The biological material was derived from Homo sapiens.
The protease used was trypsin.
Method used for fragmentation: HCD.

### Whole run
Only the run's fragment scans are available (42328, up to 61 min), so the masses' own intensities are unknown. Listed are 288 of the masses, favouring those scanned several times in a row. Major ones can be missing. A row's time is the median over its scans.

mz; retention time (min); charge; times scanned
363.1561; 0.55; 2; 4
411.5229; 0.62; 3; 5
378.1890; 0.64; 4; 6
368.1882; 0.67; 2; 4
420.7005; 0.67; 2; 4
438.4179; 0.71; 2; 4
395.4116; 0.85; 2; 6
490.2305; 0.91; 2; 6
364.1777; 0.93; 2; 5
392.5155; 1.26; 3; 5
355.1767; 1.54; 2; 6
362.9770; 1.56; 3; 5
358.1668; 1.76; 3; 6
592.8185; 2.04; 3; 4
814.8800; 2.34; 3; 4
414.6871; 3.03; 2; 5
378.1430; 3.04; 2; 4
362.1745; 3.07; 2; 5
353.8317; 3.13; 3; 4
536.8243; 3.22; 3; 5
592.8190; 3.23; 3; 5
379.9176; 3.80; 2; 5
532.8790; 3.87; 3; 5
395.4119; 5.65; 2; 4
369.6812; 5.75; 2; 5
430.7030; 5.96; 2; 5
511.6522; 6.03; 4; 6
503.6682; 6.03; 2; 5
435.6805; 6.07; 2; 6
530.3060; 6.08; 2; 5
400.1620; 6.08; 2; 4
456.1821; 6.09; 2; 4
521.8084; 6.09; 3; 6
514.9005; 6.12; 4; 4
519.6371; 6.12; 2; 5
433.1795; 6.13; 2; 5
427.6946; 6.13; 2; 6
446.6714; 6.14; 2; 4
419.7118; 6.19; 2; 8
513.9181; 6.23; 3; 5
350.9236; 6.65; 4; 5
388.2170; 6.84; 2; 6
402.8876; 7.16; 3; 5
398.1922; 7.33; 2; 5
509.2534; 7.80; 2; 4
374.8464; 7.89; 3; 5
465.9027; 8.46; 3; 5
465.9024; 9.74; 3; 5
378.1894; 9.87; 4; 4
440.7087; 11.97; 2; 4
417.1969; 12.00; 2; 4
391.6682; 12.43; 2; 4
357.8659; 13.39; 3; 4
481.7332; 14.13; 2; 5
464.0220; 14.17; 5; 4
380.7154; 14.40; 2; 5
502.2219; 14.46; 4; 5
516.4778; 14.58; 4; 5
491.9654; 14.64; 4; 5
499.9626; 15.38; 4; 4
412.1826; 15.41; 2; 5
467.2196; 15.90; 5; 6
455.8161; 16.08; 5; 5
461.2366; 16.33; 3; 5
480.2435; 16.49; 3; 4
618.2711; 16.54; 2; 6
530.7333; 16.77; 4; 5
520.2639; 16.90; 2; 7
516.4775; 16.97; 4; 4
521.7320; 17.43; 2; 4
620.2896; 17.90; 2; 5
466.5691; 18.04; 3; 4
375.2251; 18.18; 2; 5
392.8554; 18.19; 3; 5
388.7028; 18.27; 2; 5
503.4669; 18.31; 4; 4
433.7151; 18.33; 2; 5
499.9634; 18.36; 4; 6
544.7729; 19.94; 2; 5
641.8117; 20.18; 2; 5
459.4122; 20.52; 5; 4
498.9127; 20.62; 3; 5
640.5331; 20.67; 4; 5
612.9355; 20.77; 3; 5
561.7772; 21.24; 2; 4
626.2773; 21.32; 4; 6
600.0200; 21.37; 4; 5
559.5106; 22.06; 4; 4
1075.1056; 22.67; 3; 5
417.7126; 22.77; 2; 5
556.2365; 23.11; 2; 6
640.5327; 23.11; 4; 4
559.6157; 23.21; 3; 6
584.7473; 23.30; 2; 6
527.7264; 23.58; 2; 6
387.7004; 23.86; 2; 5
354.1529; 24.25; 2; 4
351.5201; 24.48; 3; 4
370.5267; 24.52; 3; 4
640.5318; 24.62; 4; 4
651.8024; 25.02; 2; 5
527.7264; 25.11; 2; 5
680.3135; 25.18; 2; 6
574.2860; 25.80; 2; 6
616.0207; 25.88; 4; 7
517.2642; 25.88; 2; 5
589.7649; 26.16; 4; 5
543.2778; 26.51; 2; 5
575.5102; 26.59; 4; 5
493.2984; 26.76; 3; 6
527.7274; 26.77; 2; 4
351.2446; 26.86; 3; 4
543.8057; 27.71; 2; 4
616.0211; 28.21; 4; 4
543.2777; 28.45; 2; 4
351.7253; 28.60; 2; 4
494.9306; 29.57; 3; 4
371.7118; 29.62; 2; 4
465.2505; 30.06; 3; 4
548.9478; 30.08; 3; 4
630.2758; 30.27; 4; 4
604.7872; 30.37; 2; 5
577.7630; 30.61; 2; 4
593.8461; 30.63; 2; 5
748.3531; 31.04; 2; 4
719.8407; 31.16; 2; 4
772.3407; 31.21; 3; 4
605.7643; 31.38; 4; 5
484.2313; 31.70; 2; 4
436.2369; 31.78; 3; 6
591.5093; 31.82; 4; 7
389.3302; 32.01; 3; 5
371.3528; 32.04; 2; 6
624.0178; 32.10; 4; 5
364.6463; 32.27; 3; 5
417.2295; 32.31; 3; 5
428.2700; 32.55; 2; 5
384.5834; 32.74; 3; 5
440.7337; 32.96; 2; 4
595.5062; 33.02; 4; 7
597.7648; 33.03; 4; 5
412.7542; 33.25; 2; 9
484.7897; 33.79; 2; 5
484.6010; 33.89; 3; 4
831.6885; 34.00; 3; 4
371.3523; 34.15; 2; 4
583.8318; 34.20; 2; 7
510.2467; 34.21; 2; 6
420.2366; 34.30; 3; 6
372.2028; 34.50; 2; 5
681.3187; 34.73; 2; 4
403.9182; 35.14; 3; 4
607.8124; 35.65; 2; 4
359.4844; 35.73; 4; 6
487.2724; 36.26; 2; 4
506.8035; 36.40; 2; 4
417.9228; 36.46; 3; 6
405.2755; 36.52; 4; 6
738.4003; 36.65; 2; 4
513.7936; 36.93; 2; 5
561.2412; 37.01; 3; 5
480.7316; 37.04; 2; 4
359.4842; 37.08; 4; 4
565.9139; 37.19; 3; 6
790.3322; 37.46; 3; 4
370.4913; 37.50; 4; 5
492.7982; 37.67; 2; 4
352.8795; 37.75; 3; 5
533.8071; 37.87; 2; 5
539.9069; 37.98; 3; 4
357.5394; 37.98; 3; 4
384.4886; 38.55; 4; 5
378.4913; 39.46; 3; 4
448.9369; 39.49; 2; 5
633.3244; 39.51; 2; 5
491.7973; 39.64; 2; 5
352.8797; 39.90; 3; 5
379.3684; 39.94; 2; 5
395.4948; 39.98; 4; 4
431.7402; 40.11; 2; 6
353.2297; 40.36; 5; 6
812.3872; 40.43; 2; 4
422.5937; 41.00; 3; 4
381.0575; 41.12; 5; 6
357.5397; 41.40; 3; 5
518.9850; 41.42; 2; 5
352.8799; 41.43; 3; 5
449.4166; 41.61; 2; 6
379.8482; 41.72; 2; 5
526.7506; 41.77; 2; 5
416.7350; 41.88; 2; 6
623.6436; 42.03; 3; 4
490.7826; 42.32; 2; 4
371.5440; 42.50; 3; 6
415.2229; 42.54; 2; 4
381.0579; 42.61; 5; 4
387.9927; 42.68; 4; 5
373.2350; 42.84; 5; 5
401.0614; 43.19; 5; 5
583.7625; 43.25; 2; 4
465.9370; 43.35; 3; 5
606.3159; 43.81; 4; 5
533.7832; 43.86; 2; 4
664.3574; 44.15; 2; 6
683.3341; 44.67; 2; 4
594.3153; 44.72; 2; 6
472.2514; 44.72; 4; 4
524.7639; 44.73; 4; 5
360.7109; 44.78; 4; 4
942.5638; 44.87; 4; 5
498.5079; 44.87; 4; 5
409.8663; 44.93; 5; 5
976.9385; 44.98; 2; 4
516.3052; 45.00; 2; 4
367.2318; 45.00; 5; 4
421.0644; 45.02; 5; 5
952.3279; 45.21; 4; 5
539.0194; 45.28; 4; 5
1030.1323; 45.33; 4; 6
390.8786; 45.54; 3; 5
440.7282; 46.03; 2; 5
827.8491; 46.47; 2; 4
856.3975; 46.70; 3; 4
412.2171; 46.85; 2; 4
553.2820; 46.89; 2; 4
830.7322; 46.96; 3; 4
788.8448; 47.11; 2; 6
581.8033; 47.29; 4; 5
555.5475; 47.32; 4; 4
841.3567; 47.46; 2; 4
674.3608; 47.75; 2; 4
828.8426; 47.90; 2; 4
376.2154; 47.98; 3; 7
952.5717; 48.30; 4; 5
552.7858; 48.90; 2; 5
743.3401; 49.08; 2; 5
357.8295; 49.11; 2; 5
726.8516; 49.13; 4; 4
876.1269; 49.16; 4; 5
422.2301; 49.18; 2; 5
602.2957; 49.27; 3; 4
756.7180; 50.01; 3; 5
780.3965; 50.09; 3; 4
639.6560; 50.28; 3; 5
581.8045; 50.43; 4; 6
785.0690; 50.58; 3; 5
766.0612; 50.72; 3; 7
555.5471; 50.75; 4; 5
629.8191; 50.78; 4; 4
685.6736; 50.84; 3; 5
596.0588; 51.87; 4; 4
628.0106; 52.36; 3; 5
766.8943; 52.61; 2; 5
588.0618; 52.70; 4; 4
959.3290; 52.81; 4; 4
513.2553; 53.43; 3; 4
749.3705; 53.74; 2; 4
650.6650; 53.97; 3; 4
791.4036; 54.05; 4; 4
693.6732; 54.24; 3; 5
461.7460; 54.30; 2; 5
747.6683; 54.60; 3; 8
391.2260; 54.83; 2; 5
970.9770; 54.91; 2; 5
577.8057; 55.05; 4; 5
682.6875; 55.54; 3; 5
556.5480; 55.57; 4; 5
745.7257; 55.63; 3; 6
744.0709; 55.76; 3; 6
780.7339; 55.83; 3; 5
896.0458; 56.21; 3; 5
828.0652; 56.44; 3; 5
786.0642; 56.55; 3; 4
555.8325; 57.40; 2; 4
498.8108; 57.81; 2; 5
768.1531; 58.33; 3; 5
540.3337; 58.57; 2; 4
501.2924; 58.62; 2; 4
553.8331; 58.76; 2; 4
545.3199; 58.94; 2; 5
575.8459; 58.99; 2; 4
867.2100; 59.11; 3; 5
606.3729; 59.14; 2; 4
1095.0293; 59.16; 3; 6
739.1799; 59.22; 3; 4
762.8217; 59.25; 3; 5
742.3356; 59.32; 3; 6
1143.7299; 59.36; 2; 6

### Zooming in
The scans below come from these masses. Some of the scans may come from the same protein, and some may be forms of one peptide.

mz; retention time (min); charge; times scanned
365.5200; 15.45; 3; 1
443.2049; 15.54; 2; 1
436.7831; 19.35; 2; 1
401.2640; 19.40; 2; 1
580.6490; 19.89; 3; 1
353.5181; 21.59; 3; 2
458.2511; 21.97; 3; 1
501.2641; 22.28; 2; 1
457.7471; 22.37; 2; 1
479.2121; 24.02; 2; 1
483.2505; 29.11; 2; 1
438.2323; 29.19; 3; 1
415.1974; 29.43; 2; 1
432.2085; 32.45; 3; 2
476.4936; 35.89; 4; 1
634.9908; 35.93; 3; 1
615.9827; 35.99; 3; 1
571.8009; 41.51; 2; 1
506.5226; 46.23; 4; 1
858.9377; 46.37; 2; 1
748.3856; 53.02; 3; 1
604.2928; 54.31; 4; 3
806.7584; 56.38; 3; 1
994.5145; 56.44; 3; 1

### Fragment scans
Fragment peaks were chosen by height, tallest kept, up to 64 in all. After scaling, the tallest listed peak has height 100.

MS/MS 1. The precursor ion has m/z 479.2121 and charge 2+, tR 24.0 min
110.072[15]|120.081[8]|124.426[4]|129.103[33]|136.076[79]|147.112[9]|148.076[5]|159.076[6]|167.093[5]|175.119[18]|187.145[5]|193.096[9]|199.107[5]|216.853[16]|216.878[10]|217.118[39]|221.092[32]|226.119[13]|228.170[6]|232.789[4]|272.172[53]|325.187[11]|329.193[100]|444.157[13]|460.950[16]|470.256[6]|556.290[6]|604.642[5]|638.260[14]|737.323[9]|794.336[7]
Explained peaks: 329.193: y3; 136.076: Y immonium; 272.172: y2; 221.092: b2; 175.119: y1; 638.260: y6; 737.323: y7; 193.096: a2; 159.076: int. GT
Possible identities:
1) YGVGTC(+47.98)GPR | 85%

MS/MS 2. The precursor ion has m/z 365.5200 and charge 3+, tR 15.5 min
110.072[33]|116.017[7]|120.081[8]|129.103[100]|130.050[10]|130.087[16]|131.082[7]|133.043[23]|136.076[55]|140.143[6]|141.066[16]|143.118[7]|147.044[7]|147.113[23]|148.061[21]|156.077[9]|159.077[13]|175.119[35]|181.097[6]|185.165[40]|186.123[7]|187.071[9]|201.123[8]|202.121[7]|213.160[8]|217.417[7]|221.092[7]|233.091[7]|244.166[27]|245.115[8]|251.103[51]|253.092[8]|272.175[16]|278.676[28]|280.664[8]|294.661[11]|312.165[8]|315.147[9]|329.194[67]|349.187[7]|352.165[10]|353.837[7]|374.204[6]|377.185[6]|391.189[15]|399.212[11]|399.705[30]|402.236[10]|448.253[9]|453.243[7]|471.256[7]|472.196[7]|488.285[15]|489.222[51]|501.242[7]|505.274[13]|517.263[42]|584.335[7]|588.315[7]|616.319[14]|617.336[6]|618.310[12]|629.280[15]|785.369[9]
Relative to scan 1, the neutral mass is about 137.13 Da heavier. Recurring here: that scan's y1, y2 and y3.
Explained peaks: 329.194: y3; 136.076: Y immonium; 489.222: y4; 175.119: y1; 133.043: C(cam) immonium; 272.175: y2; 629.280: y6-H2O; 505.274: b5; 294.661: b6-H2O 2+; 448.253: b4; 785.369: y8-H2O; 315.147: y6-H2O 2+; 312.165: y3-NH3; 245.115: y4 2+; 588.315: b6-H2O; 472.196: y4-NH3; 349.187: b3; 377.185: int. YGVG
Possible identities:
1) KYGVGTC(+57.02)GPR | 99%

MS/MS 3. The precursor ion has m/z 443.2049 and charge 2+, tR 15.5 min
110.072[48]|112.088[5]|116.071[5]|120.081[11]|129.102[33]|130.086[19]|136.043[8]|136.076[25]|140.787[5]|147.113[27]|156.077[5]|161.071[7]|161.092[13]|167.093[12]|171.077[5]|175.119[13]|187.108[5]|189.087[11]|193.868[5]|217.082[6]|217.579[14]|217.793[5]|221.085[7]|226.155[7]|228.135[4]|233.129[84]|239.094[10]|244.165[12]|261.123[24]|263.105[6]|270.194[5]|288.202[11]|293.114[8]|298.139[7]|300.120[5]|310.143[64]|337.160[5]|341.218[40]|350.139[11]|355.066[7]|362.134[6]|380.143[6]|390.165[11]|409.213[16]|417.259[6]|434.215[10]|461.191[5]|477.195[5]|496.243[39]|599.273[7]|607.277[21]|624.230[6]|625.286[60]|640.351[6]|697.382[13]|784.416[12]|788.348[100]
Explained peaks: 233.129: a2; 310.143: y2; 625.286: y5; 496.243: y4; 129.102: y1-H2O; 147.113: y1; 261.123: b2; 607.277: y5-H2O; 130.086: y1-NH3; 409.213: y3; 189.087: int. ES-CO; 390.165: b3; 350.139: int. SVM(+31.99); 293.114: y2-NH3; 217.082: int. ES; 263.105: int. VM(+31.99); 477.195: b4; 187.108: int. SV
Possible identities:
1) M(+15.99)LESVM(+31.99)K | 90%

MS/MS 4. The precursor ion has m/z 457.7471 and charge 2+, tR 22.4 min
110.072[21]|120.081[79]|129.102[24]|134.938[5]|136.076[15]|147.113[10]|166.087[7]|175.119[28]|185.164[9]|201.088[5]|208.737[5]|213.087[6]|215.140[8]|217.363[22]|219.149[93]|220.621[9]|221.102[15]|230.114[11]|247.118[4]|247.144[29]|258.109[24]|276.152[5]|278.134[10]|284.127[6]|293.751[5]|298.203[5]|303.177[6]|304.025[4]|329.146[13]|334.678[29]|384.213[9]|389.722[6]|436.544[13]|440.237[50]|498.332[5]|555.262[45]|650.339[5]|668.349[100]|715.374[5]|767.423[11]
Explained peaks: 668.349: y5; 219.149: a2; 120.081: F immonium; 440.237: y3; 555.262: y4; 247.144: b2; 334.678: y5 2+; 175.119: y1; 110.072: H immonium; 767.423: y6; 278.134: y4 2+; 384.213: y6 2+; 303.177: y2; 650.339: y5-H2O
Possible identities:
1) FVIDHQR | 99%

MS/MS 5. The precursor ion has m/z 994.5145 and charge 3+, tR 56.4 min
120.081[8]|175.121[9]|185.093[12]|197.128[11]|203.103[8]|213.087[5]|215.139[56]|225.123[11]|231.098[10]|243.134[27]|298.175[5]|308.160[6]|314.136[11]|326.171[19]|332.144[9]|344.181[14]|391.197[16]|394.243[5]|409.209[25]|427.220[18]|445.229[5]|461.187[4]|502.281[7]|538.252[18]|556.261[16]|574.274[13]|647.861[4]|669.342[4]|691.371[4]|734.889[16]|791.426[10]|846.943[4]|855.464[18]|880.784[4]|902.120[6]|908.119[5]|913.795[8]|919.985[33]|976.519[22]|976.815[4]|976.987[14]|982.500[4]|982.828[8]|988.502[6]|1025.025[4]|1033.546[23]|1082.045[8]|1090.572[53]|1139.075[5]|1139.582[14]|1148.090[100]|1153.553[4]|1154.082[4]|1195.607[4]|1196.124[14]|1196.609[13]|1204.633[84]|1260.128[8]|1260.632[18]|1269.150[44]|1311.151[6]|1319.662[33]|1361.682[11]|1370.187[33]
Explained peaks: 1148.090: y19 2+; 1204.633: y20 2+; 215.139: a2; 1090.572: y18 2+; 1269.150: y21 2+; 1370.187: y23 2+; 919.985: y15 2+; 1319.662: y22 2+; 243.134: b2; 1033.546: y17 2+; 976.519: y16 2+; 326.171: b3-H2O; 1260.632: y21-NH3 2+; 855.464: y14 2+; 427.220: b4-H2O; 556.261: b5-H2O; 734.889: y12 2+; 1139.582: y19-NH3 2+; 1196.124: y20-NH3 2+; 344.181: b3; 574.274: b5; 185.093: int. TT-H2O; 225.123: b2-H2O; 314.136: int. TTE-H2O; 1361.682: y23-NH3 2+; 791.426: y13 2+; 231.098: int. TE; 332.144: int. TTE; 175.121: y1; 1082.045: y18-NH3 2+; 1260.128: y21-H2O 2+; 203.103: int. TT; 913.795: y23 3+; 502.281: y8 2+; 1311.151: y22-NH3 2+; 988.502: parent-H2O 3+; 445.229: b4; 1139.075: y19-H2O 2+; 394.243: y6 2+; 213.087: int. TE-H2O; 846.943: y14-NH3 2+; 691.371: y11 2+; 669.342: b6-H2O; 1195.607: y20-H2O 2+; 647.861: y10 2+; 1025.025: y17-NH3 2+
Possible identities:
1) ELTTEIDNNIEQISSYKSEITELRR | 99%

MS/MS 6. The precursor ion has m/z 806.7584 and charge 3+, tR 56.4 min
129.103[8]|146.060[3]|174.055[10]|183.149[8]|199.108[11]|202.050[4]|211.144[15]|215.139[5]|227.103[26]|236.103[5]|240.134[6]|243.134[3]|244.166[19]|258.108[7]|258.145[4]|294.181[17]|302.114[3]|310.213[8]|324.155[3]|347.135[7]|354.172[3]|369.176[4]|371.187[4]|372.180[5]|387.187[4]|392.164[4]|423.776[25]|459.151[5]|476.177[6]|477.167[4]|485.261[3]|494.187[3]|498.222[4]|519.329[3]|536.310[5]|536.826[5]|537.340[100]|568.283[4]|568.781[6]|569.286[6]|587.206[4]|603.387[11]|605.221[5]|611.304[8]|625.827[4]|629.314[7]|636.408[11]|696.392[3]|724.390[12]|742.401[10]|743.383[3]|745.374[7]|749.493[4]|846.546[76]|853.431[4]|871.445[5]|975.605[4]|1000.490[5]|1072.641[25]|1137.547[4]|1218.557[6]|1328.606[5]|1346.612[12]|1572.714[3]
Explained peaks: 537.340: y5; 846.546: y8; 227.103: int. PE; 1072.641: y10; 423.776: y8 2+; 244.166: y2; 294.181: int. VPP; 211.144: int. PL; 1346.612: b10; 724.390: b6-H2O; 636.408: y6; 603.387: int. PLVPPV; 199.108: int. PE-CO; 742.401: b6; 611.304: b5-H2O; 183.149: int. PL-CO; 310.213: int. PLV; 129.103: y1-H2O; 629.314: b5; 347.135: int. W(+31.99)Q; 240.134: b2-H2O; 476.177: int. EW(+31.99)Q; 1218.557: b9; 1000.490: b8; 215.139: int. EL-CO; 605.221: int. EEW(+31.99)Q; 536.826: y10 2+; 1328.606: b10-H2O; 536.310: int. PEPLV; 372.180: int. EEL; 871.445: b7; 498.222: b4-H2O; 369.176: b3-H2O; 749.493: y7; 387.187: b3; 258.145: b2; 853.431: b7-H2O; 485.261: int. EELI; 324.155: int. PEP; 1572.714: b12; 243.134: int. EL
Possible identities:
1) EKEELIEEW(+31.99)QPEPLVPPVPK | 90%

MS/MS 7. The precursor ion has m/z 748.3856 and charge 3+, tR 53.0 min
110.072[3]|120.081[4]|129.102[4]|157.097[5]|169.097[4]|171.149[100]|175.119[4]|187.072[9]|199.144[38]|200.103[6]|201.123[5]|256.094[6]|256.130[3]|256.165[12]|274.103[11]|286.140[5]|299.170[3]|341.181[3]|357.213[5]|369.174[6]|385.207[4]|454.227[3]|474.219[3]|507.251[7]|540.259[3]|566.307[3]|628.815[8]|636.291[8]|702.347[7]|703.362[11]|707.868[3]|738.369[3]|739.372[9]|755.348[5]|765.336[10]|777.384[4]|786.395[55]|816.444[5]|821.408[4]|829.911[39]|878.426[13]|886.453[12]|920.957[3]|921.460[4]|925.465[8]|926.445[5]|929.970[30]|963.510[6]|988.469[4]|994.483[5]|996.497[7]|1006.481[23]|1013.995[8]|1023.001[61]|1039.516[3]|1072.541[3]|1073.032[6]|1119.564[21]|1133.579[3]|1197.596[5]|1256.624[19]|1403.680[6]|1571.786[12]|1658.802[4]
Explained peaks: 171.149: a2; 1023.001: y19 2+; 786.395: y14 2+; 829.911: y15 2+; 199.144: b2; 929.970: y17 2+; 1006.481: y9; 1119.564: y10; 1256.624: y11; 878.426: y8; 256.165: b3; 886.453: y16 2+; 1571.786: y14; 274.103: int. GES; 765.336: y7; 187.072: int. GE; 628.815: y11 2+; 636.291: y6; 1013.995: y19-H2O 2+; 702.347: y12 2+; 507.251: y5; 1403.680: y12; 256.094: int. GES-H2O; 357.213: a4; 286.140: int. VGE; 157.097: int. VG; 201.123: int. SL; 994.483: y18 2+; 988.469: y9-H2O; 821.408: y15-NH3 2+; 120.081: F immonium; 1658.802: y15; 129.102: int. VG-CO; 921.460: y17-NH3 2+; 385.207: b4; 175.119: y1; 169.097: int. PA; 777.384: y14-H2O 2+; 566.307: int. PAFHL; 454.227: b5-H2O; 920.957: y17-H2O 2+; 110.072: H immonium; 256.130: int. SPA; 1072.541: y20 2+
Possible identities:
1) VVGESLSPAFHLQLEESTGSR | 99%

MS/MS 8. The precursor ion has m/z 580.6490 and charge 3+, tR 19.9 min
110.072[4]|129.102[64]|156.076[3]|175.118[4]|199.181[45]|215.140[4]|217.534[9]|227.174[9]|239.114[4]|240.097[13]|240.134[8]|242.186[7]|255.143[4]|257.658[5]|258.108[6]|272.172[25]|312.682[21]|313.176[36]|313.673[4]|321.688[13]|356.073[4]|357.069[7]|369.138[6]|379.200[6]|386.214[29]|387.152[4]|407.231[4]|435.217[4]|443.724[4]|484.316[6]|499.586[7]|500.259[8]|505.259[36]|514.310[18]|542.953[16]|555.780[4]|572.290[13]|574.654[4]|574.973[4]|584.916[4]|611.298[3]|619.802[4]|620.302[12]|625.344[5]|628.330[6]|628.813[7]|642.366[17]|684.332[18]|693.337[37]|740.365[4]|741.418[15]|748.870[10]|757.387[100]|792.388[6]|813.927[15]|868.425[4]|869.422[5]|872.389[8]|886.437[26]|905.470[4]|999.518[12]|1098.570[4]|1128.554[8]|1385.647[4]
Explained peaks: 757.387: y6; 199.181: a2; 693.337: y11 2+; 505.259: y12 3+; 313.176: y5-NH3 2+; 386.214: y3; 886.437: y7; 272.172: y2; 684.332: y11-H2O 2+; 514.310: y4; 642.366: y5; 542.953: y13 3+; 813.927: y13 2+; 741.418: b6; 321.688: y5 2+; 240.097: int. EQ-H2O; 620.302: y10-NH3 2+; 999.518: y8; 748.870: y12-NH3 2+; 227.174: b2; 1128.554: y9; 500.259: y8 2+; 242.186: int. LK; 628.813: y10 2+; 369.138: int. EQE-H2O; 484.316: b4; 258.108: int. EQ; 379.200: y6 2+; 625.344: y5-NH3; 869.422: y7-NH3; 257.658: y4 2+; 574.654: parent-H2O 3+; 175.118: y1; 555.780: y9-H2O 2+; 387.152: int. EQE; 1385.647: y11; 740.365: y6-NH3; 868.425: y7-H2O; 574.973: parent-NH3 3+; 443.724: y7 2+; 255.143: y2-NH3; 1098.570: b9; 619.802: y10-H2O 2+; 435.217: y7-NH3 2+
Possible identities:
1) LLKEQEIEDQKNPR | 99%

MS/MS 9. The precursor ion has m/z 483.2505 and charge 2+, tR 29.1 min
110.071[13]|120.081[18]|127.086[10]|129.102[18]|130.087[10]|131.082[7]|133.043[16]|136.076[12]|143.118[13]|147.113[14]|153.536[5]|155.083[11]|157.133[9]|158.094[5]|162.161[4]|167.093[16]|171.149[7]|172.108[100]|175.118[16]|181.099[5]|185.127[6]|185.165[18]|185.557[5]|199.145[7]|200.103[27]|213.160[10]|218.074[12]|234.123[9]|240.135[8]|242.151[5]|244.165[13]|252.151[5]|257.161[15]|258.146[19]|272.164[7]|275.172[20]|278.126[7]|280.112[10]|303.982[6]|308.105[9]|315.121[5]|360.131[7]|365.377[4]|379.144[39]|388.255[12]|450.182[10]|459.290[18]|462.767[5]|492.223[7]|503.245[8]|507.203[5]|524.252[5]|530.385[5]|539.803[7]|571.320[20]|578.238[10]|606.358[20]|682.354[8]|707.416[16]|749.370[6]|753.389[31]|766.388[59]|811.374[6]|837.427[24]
Explained peaks: 172.108: a2; 766.388: y6; 379.144: int. AC(+57.02)F; 200.103: b2; 837.427: y7; 275.172: y2; 606.358: y5; 258.146: y2-NH3; 120.081: F immonium; 129.102: y1-H2O; 459.290: y4; 133.043: C(cam) immonium; 257.161: y2-H2O; 147.113: y1; 388.255: y3; 450.182: int. AC(+57.02)FA; 130.087: y1-NH3; 578.238: b5; 280.112: int. C(+57.02)F-CO; 308.105: int. C(+57.02)F; 157.133: int. AI-CO; 360.131: b3; 492.223: int. C(+57.02)FAI; 185.127: int. AI; 749.370: y6-NH3; 507.203: b4; 242.151: int. IQ
Possible identities:
1) (+57.02)-AAC(+57.02)FAIQK | 85%

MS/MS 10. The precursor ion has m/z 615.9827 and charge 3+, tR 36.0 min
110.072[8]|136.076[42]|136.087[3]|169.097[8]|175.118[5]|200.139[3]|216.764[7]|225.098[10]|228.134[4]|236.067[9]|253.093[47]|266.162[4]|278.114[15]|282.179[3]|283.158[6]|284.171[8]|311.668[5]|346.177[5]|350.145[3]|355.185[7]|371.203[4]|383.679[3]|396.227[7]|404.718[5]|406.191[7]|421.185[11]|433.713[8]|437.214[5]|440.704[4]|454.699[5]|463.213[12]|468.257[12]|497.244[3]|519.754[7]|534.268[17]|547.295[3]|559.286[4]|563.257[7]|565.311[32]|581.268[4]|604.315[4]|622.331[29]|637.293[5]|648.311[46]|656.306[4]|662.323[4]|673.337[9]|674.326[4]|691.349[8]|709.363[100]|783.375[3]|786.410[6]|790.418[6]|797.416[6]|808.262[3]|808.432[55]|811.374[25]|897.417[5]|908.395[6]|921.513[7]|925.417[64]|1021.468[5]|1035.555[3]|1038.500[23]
Explained peaks: 709.363: y7; 925.417: b8; 808.432: y8; 253.093: b2; 648.311: b6; 136.076: Y immonium; 565.311: y5; 622.331: y6; 811.374: b7; 1038.500: b9; 534.268: b5; 278.114: int. NY; 468.257: y4; 463.213: b8 2+; 421.185: b4; 225.098: a2; 110.072: H immonium; 284.171: y2; 691.349: y7-H2O; 169.097: int. PA; 406.191: b7 2+; 921.513: y9; 355.185: y7 2+; 396.227: int. PALN; 519.754: b9 2+; 797.416: y15 2+; 790.418: y8-H2O; 283.158: y5 2+; 908.395: b8-NH3; 404.718: y8 2+; 346.177: y7-H2O 2+; 311.668: y6 2+; 454.699: b8-NH3 2+; 897.417: a8; 1021.468: b9-NH3; 559.286: int. PALNY; 604.315: y6-H2O; 228.134: int. LN; 266.162: y2-H2O; 371.203: y3; 1035.555: y10; 282.179: int. PAL; 547.295: y5-H2O; 783.375: a7; 350.145: b3; 200.139: int. LN-CO
Possible identities:
1) DHPALNYNIVSGPPSHK | 99%

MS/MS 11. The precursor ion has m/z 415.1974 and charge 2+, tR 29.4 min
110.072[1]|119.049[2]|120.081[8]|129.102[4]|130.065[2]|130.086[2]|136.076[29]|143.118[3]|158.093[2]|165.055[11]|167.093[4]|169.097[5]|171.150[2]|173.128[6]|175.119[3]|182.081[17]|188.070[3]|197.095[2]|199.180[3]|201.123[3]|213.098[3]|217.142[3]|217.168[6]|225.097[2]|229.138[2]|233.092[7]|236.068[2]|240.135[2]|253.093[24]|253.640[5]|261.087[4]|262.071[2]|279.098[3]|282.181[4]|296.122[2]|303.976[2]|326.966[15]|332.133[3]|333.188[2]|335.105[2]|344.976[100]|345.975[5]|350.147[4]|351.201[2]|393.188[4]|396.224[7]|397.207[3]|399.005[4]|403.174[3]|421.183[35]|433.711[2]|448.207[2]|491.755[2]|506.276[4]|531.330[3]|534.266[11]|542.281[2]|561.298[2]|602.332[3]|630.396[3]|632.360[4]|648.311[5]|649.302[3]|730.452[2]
Against scan 10, this peptide measures about 1016.55 Da lighter. The peaks in common include scan 10's b2, b3, b4, b5 and b6.
Explained peaks: 421.183: b4; 136.076: Y immonium; 253.093: b2; 182.081: y1; 534.266: b5; 396.224: int. PALN; 648.311: b6; 282.181: int. PAL; 393.188: a4; 506.276: a5; 350.147: b3; 403.174: b4-H2O; 332.133: b3-H2O; 279.098: y2-NH3; 225.097: a2; 296.122: y2; 110.072: H immonium
Possible identities:
1) DHPALNY | 95%

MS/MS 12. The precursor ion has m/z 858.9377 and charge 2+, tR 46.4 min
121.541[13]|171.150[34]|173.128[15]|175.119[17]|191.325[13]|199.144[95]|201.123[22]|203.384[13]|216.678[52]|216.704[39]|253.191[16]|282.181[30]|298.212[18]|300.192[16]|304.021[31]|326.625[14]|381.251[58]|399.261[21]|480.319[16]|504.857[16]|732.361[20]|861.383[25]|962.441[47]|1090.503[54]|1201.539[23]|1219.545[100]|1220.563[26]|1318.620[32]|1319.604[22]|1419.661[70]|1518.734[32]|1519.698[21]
Explained peaks: 1219.545: y9; 199.144: b2; 1419.661: y11; 381.251: b4-H2O; 1090.503: y8; 962.441: y7; 171.150: a2; 1518.734: y12; 1318.620: y10; 282.181: int. VVT-H2O; 1201.539: y9-H2O; 201.123: int. VT; 399.261: b4; 732.361: y5; 298.212: b3; 175.119: y1; 300.192: int. VVT; 480.319: b5-H2O; 173.128: int. VT-CO
Possible identities:
1) VVVTVEQTEE(+57.02)ELER | 25%
2) VVVTVEQTEEE(+57.02)LER | 25%
3) VVVTVEQTEEELE(+57.02)R | 25%

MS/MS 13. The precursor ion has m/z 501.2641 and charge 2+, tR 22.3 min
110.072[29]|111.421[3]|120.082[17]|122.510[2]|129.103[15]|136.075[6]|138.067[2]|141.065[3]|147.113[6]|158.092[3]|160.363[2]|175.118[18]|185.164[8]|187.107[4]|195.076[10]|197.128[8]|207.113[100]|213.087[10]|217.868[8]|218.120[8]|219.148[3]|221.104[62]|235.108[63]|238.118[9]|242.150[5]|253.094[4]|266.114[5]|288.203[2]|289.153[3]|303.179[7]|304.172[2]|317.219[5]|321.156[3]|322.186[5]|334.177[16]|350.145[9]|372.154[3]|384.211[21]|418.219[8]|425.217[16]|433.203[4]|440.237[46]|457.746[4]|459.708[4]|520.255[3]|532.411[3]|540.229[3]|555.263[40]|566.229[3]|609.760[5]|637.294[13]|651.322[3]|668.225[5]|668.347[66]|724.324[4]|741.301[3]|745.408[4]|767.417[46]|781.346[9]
Against scan 4, this peptide measures about 87.03 Da heavier. The peaks in common include that scan's y1, y2, y3, y4, y5, y6 and y6 2+. Shifted by that mass: that scan's b2 to 334.177 (b3 here).
Explained peaks: 207.113: a2; 668.347: y5; 235.108: b2; 767.417: y6; 440.237: y3; 555.263: y4; 110.072: H immonium; 384.211: y6 2+; 175.118: y1; 120.082: F immonium; 334.177: b3; 303.179: y2; 253.094: int. DH; 457.746: y7 2+; 158.092: y1-NH3; 651.322: y5-NH3
Possible identities:
1) SFVIDHQR | 99%

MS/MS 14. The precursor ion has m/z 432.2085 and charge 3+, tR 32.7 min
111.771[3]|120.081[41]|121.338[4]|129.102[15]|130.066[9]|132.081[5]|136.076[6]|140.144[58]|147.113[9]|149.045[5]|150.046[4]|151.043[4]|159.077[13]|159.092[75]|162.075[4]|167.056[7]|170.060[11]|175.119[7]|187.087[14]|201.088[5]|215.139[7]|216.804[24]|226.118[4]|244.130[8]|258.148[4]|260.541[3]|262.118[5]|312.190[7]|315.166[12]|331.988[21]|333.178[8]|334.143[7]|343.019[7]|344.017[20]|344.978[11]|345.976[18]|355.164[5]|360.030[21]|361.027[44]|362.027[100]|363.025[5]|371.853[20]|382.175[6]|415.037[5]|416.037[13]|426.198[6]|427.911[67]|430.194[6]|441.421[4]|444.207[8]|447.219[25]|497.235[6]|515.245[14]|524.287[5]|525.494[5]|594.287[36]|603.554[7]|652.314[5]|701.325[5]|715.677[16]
Explained peaks: 159.092: W immonium; 120.081: F immonium; 594.287: y4; 447.219: y3; 129.102: y1-H2O; 515.245: b5; 315.166: b3; 147.113: y1; 244.130: b2; 333.178: y2; 444.207: b4; 382.175: y5-NH3 2+; 430.194: y3-NH3; 497.235: b5-H2O; 701.325: b6; 226.118: b2-H2O
Possible identities:
1) KDAEAWFNE(+57.02)K | 85%

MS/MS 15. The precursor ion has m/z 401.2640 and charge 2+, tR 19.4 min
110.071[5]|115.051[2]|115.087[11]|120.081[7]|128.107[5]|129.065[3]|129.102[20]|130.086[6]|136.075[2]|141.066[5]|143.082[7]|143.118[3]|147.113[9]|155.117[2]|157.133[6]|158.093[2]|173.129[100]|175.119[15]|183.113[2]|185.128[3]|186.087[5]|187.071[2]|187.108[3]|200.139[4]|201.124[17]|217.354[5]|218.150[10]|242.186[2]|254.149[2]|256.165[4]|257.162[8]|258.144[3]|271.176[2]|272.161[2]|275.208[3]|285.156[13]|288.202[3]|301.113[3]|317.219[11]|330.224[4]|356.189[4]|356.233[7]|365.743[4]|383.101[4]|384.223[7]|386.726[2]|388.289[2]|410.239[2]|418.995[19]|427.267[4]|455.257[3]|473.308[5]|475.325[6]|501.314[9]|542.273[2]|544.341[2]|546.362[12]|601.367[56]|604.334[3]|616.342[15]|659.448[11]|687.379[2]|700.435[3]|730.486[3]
Explained peaks: 129.102: y1-H2O; 546.362: y5; 659.448: y6; 115.087: a2; 147.113: y1; 143.082: b2; 475.325: y4; 130.086: y1-NH3; 330.224: y6 2+; 256.165: b3; 365.743: y7 2+; 730.486: y7; 275.208: y2; 388.289: y3
Possible identities:
1) AALASLKK | 99%

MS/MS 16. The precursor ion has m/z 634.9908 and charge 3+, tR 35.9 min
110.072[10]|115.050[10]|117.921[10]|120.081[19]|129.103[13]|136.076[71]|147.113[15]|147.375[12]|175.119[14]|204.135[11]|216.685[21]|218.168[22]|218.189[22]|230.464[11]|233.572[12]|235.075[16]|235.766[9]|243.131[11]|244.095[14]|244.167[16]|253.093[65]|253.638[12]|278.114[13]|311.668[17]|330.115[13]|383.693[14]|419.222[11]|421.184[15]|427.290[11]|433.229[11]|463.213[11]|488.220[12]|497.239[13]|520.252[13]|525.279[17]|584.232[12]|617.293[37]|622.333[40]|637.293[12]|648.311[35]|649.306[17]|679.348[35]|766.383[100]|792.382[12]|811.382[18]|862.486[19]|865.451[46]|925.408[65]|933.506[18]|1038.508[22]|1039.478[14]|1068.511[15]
Relative to scan 10, this peptide measures about 57.02 Da heavier. The peaks in common include scan 10's b2, b4, b6, b7, b8, b8 2+ and b9. Shifted by that mass, divided by the ion's charge: that scan's y4 to 525.279, y5 to 622.333, y5 2+ to 311.668, y6 to 679.348, y7 to 766.383.
Explained peaks: 766.383: y7; 136.076: Y immonium; 253.093: b2; 925.408: b8; 865.451: y8; 622.333: y5; 679.348: y6; 648.311: b6; 1038.508: b9; 811.382: b7; 525.279: y4; 311.668: y5 2+; 421.184: b4; 147.113: y1; 383.693: y7 2+; 278.114: int. NY; 129.103: y1-H2O; 463.213: b8 2+; 433.229: y8 2+; 110.072: H immonium
Possible identities:
1) DHPALNYNIVSGPPSH(+57.02)K | 70%

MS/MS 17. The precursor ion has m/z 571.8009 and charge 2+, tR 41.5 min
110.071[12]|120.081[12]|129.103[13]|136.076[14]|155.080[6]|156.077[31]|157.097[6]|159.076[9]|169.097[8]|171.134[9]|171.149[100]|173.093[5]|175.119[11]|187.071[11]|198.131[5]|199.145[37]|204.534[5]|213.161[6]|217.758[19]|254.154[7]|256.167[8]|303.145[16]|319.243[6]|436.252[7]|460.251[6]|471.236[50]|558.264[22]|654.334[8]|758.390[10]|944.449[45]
Against scan 7, the neutral mass is about 1100.55 Da lighter. Shared peaks include scan 7's b2 and b3. Shifted by that mass: scan 7's y11 to 156.077 (y1 here), y14 to 471.236 (y4 here), y15 to 558.264 (y5 here).
Explained peaks: 171.149: a2; 471.236: y4; 944.449: y9; 199.145: b2; 156.077: y1; 558.264: y5; 303.145: y2; 129.103: int. VG-CO; 120.081: F immonium; 110.071: H immonium; 187.071: int. GE; 758.390: y7; 159.076: int. GE-CO; 256.167: b3; 169.097: int. PA; 157.097: int. VG
Possible identities:
1) VVGESLSPAFH | 99%

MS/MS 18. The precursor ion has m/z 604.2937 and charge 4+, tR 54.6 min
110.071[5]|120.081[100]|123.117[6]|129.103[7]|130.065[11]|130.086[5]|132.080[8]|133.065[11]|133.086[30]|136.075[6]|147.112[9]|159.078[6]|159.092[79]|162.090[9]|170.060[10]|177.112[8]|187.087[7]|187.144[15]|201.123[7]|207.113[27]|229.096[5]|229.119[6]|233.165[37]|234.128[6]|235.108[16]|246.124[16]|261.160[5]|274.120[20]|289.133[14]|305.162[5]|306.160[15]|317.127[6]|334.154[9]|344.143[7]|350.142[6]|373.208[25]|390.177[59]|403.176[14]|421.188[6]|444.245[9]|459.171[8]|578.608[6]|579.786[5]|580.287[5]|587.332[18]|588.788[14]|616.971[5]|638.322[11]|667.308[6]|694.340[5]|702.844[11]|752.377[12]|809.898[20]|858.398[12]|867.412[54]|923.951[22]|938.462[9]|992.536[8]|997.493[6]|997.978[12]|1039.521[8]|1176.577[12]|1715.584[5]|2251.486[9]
Explained peaks: 120.081: F immonium; 159.092: W immonium; 867.412: y15 2+; 233.165: int. FI-CO; 207.113: a2; 373.208: y3; 923.951: y16 2+; 274.120: int. SW; 809.898: y14 2+; 235.108: b2; 246.124: int. SW-CO; 306.160: int. WF-CO; 588.788: y10 2+; 403.176: b3-H2O; 1176.577: y10; 858.398: y15-H2O 2+; 752.377: y13 2+; 702.844: y12 2+; 638.322: y5; 938.462: y8; 147.112: y1; 334.154: int. WF; 444.245: y4; 1039.521: y9; 459.171: int. DDVE; 344.143: int. IDD; 129.103: y1-H2O; 201.123: int. ID-CO; 229.119: int. ID; 421.188: b3; 997.493: y17 2+; 578.608: y15 3+; 580.287: y10-NH3 2+; 110.071: H immonium; 694.340: y12-NH3 2+; 130.086: y1-NH3; 261.160: int. FI; 579.786: y10-H2O 2+
Possible identities:
1) FSWFIDDVEVHTAQTH(+57.02)APEK | 70%

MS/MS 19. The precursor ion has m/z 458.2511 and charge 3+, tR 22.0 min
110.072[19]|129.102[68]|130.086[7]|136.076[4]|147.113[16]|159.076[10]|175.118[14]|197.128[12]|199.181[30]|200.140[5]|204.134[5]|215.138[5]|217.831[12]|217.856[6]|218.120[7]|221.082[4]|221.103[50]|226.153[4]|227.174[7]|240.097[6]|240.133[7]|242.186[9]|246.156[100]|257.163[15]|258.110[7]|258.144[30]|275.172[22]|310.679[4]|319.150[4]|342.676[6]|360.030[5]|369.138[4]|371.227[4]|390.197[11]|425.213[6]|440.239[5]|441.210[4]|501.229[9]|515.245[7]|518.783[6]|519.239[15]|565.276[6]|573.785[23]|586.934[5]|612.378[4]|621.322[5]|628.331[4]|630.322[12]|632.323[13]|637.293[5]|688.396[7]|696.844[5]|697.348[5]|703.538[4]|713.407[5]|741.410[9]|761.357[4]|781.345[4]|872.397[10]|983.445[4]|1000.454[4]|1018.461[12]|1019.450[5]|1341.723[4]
Compared with scan 8, this peptide measures about 367.19 Da lighter. The peaks in common include that scan's b2 and b6. Moved by the same mass: that scan's y4 to 147.113 (y1 here), y5 to 275.172 (y2 here), y6 to 390.197 (y3 here), y7 to 519.239 (y4 here), y8 to 632.323 (y5 here).
Explained peaks: 129.102: y1-H2O; 199.181: a2; 258.144: y2-NH3; 573.785: y9 2+; 275.172: y2; 147.113: y1; 519.239: y4; 632.323: y5; 630.322: y10 2+; 1018.461: y8; 390.197: y3; 872.397: y7-NH3; 741.410: b6; 501.229: y4-H2O; 130.086: y1-NH3; 227.174: b2; 515.245: int. KEQE; 565.276: y9-NH3 2+; 621.322: y10-H2O 2+; 612.378: b5; 761.357: y6; 371.227: int. LKE; 1000.454: y8-H2O
Possible identities:
1) LLKEQEIEDQK | 99%

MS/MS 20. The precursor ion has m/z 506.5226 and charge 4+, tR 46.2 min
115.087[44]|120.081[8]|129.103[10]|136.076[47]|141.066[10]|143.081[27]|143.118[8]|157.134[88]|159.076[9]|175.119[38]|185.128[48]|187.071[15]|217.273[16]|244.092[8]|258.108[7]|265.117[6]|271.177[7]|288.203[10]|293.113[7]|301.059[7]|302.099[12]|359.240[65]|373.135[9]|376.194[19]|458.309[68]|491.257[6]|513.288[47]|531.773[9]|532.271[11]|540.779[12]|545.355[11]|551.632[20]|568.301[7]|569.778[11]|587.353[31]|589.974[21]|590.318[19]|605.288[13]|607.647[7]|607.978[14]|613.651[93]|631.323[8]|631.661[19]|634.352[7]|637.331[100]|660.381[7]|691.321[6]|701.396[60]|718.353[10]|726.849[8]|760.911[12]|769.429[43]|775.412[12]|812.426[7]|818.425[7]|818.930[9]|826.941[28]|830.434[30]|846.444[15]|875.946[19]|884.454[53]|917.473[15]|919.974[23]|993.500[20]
Explained peaks: 637.331: y16 3+; 613.651: y15 3+; 157.134: a2; 458.309: y4; 359.240: y3; 701.396: y6; 884.454: y14 2+; 185.128: b2; 136.076: Y immonium; 513.288: y12 3+; 115.087: int. AA-CO; 769.429: y12 2+; 175.119: y1; 587.353: y5; 830.434: y7; 826.941: y13 2+; 143.081: int. AA; 919.974: y15 2+; 589.974: y14 3+; 551.632: y13 3+; 993.500: y8; 875.946: y14-NH3 2+; 187.071: int. AD; 302.099: int. ADD; 760.911: y12-NH3 2+; 545.355: int. FRLK; 288.203: y2; 818.930: y13-NH3 2+ isotope; 159.076: int. AD-CO; 373.135: int. ENE; 120.081: F immonium; 244.092: int. EN; 258.108: int. AAD; 818.425: y13-NH3 2+; 812.426: y7-H2O; 271.177: y2-NH3; 293.113: int. YE; 265.117: int. YE-CO
Possible identities:
1) LAADDFRLKYENEVALR | 99%

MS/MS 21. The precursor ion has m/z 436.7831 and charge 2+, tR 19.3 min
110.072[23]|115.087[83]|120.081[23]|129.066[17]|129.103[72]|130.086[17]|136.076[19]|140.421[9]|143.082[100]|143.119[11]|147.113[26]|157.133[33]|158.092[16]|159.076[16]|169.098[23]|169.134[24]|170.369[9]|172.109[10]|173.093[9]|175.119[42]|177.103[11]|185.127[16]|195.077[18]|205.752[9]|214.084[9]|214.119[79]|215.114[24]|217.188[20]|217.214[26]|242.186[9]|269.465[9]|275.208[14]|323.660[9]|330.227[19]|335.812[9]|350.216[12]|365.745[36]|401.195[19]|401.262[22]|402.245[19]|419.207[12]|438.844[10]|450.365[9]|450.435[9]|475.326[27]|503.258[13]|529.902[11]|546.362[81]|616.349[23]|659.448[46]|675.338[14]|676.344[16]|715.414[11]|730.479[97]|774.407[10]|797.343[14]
Relative to scan 15, the neutral mass is about 71.04 Da heavier. Recurring here: scan 15's y1, y2, y4, y5, y6, y6 2+, y7 and y7 2+.
Explained peaks: 143.082: b2; 730.479: y7; 115.087: a2; 546.362: y5; 214.119: b3; 129.103: y1-H2O; 659.448: y6; 365.745: y7 2+; 157.133: int. AL-CO; 475.326: y4; 147.113: y1; 401.262: y8 2+; 330.227: y6 2+; 130.086: y1-NH3; 185.127: int. AL; 159.076: int. AS; 275.208: y2; 242.186: int. LK
Possible identities:
1) AAALASLKK | 99%

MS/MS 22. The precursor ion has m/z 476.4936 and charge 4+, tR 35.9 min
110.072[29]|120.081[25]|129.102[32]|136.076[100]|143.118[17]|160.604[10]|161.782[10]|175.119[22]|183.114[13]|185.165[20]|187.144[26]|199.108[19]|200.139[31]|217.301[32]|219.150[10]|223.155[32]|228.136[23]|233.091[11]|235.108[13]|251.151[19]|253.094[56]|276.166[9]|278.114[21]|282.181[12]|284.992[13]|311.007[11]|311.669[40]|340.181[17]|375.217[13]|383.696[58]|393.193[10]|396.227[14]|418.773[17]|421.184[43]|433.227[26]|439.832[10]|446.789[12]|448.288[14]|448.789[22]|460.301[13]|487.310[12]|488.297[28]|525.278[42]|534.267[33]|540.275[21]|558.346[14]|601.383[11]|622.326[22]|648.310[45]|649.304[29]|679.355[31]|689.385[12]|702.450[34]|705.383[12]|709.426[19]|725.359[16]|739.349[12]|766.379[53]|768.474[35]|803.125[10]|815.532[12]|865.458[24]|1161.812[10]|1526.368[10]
Against scan 10, this peptide measures about 57.02 Da heavier. Shared peaks include that scan's b2, b4, b5 and b6. Shifted by that mass, divided by the ion's charge: that scan's y4 to 525.278, y5 to 622.326, y5 2+ to 311.669, y6 to 679.355, y6 2+ to 340.181.
Explained peaks: 136.076: Y immonium; 383.696: y7 2+; 253.094: b2; 766.379: y7; 648.310: b6; 421.184: b4; 525.278: y4; 311.669: y5 2+; 534.267: b5; 129.102: y1-H2O; 679.355: y6; 200.139: int. LN-CO; 110.072: H immonium; 433.227: y8 2+; 865.458: y8; 228.136: int. LN; 622.326: y5; 278.114: int. NY; 340.181: y6 2+; 396.227: int. PALN; 282.181: int. PAL
Possible identities:
1) DHPALNYNIVSGPPSH(+57.02)K | 70%

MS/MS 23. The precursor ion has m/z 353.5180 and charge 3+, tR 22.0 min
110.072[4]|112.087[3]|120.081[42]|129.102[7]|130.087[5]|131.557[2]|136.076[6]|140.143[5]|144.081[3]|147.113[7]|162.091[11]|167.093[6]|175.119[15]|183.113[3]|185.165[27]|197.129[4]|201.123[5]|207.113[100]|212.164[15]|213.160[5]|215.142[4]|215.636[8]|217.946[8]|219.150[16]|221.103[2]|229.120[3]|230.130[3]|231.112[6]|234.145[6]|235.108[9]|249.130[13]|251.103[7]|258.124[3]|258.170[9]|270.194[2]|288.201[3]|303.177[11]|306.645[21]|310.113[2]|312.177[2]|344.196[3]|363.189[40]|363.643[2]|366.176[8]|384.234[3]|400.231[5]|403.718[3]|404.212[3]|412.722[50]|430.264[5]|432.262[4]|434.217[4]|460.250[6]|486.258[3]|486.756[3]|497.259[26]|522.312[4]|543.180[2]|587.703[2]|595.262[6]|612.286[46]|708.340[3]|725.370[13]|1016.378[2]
Compared with scan 13, the neutral mass is about 57.02 Da heavier. Recurring here: scan 13's b2, y1 and y2. Shifted by that mass, divided by the ion's charge: scan 13's y3 to 497.259, y4 to 612.286, y5 to 725.370, y6 2+ to 412.722, y7 2+ to 486.258.
Explained peaks: 207.113: a2; 412.722: y6 2+; 612.286: y4; 120.081: F immonium; 363.189: y5 2+; 185.165: int. VI-CO; 497.259: y3; 306.645: y4 2+; 175.119: y1; 725.370: y5; 249.130: y3 2+; 303.177: y2; 235.108: b2; 595.262: y4-NH3; 213.160: int. VI; 201.123: int. ID-CO; 110.072: H immonium; 486.756: y7 2+ isotope; 229.120: int. ID; 404.212: y6-NH3 2+; 708.340: y5-NH3; 403.718: y6-H2O 2+; 112.087: R-NH3 immonium; 486.258: y7 2+; 310.113: int. DH(+57.02)
Possible identities:
1) SFVIDH(+57.02)QR | 90%

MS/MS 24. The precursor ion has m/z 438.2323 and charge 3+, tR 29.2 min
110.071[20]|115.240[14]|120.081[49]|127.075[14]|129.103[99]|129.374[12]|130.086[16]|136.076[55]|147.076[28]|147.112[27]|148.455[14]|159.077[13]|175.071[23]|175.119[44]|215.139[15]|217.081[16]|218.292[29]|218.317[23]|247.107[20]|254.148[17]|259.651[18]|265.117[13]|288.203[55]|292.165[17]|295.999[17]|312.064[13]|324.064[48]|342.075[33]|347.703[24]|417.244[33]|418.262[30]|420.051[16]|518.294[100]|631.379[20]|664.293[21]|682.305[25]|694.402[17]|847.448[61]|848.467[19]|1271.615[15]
Explained peaks: 518.294: y4; 847.448: y7; 288.203: y2; 136.076: Y immonium; 175.119: y1; 417.244: y3; 147.076: a2; 682.305: b6; 175.071: b2; 664.293: b6-H2O; 631.379: y5; 259.651: y4 2+; 292.165: int. YK; 217.081: int. SE; 215.139: int. IT
Possible identities:
1) SSYKSEITELR | 99%

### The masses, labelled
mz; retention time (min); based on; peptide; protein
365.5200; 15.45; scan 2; KYGVGTC(+57.02)GPR; SPTLC1
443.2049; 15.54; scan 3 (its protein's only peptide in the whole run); M(+15.99)LESVM(+31.99)K; HMGCLL1 (rests on one peptide)
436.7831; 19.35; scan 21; AAALASLKK; SPTLC1
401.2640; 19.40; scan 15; AALASLKK; SPTLC1
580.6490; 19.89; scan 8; LLKEQEIEDQKNPR; SPTLC1
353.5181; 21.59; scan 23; SFVIDH(+57.02)QR; SPTLC1
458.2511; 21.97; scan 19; LLKEQEIEDQK; SPTLC1
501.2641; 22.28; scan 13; SFVIDHQR; SPTLC1
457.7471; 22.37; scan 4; FVIDHQR; SPTLC1
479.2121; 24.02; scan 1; YGVGTC(+47.98)GPR; SPTLC1
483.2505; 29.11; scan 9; (+57.02)-AAC(+57.02)FAIQK; SPTLC1
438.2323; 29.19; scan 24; SSYKSEITELR; KRT10 (or a close relative), a contaminant
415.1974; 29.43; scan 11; DHPALNY; SPTLC1
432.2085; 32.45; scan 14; KDAEAWFNE(+57.02)K; KRT10 (or a close relative), a contaminant
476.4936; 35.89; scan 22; DHPALNYNIVSGPPSH(+57.02)K (uncertain); SPTLC1, if the peptide is right
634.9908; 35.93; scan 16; DHPALNYNIVSGPPSH(+57.02)K (uncertain); SPTLC1, if the peptide is right
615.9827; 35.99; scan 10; DHPALNYNIVSGPPSHK; SPTLC1
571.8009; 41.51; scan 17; VVGESLSPAFH; SPTLC1
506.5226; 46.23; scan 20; LAADDFRLKYENEVALR; KRT10 (or a close relative), a contaminant
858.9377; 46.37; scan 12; VVVTVEQTEE(+57.02)ELER (only a guess); SPTLC1, if the peptide is right
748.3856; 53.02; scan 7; VVGESLSPAFHLQLEESTGSR; SPTLC1
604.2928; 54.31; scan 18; FSWFIDDVEVHTAQTH(+57.02)APEK (uncertain); -
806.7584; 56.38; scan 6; EKEELIEEW(+31.99)QPEPLVPPVPK; SPTLC1
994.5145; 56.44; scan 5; ELTTEIDNNIEQISSYKSEITELRR; KRT10 (or a close relative), a contaminant

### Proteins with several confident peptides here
- Scans 1, 2, 4, 6, 7, 8, 9, 10, 11, 13, 15, 17, 19, 21 and 23: 14 peptides of Serine palmitoyltransferase 1 (SPTLC1, O15269). These scans cover residues 56-92, 119-136, 190-197, 220-233, 322-329 and 385-405 of its 473 residues. Scans 12, 16 and 22 may belong here too.
- Scans 5, 14, 20 and 24: 4 peptides of Keratin, type I cytoskeletal 10 (KRT10, P13645), a common contaminant. These scans cover residues 229-245, 334-343 and 346-370 of its 584 residues. 1 of the peptides could also come from a close relative.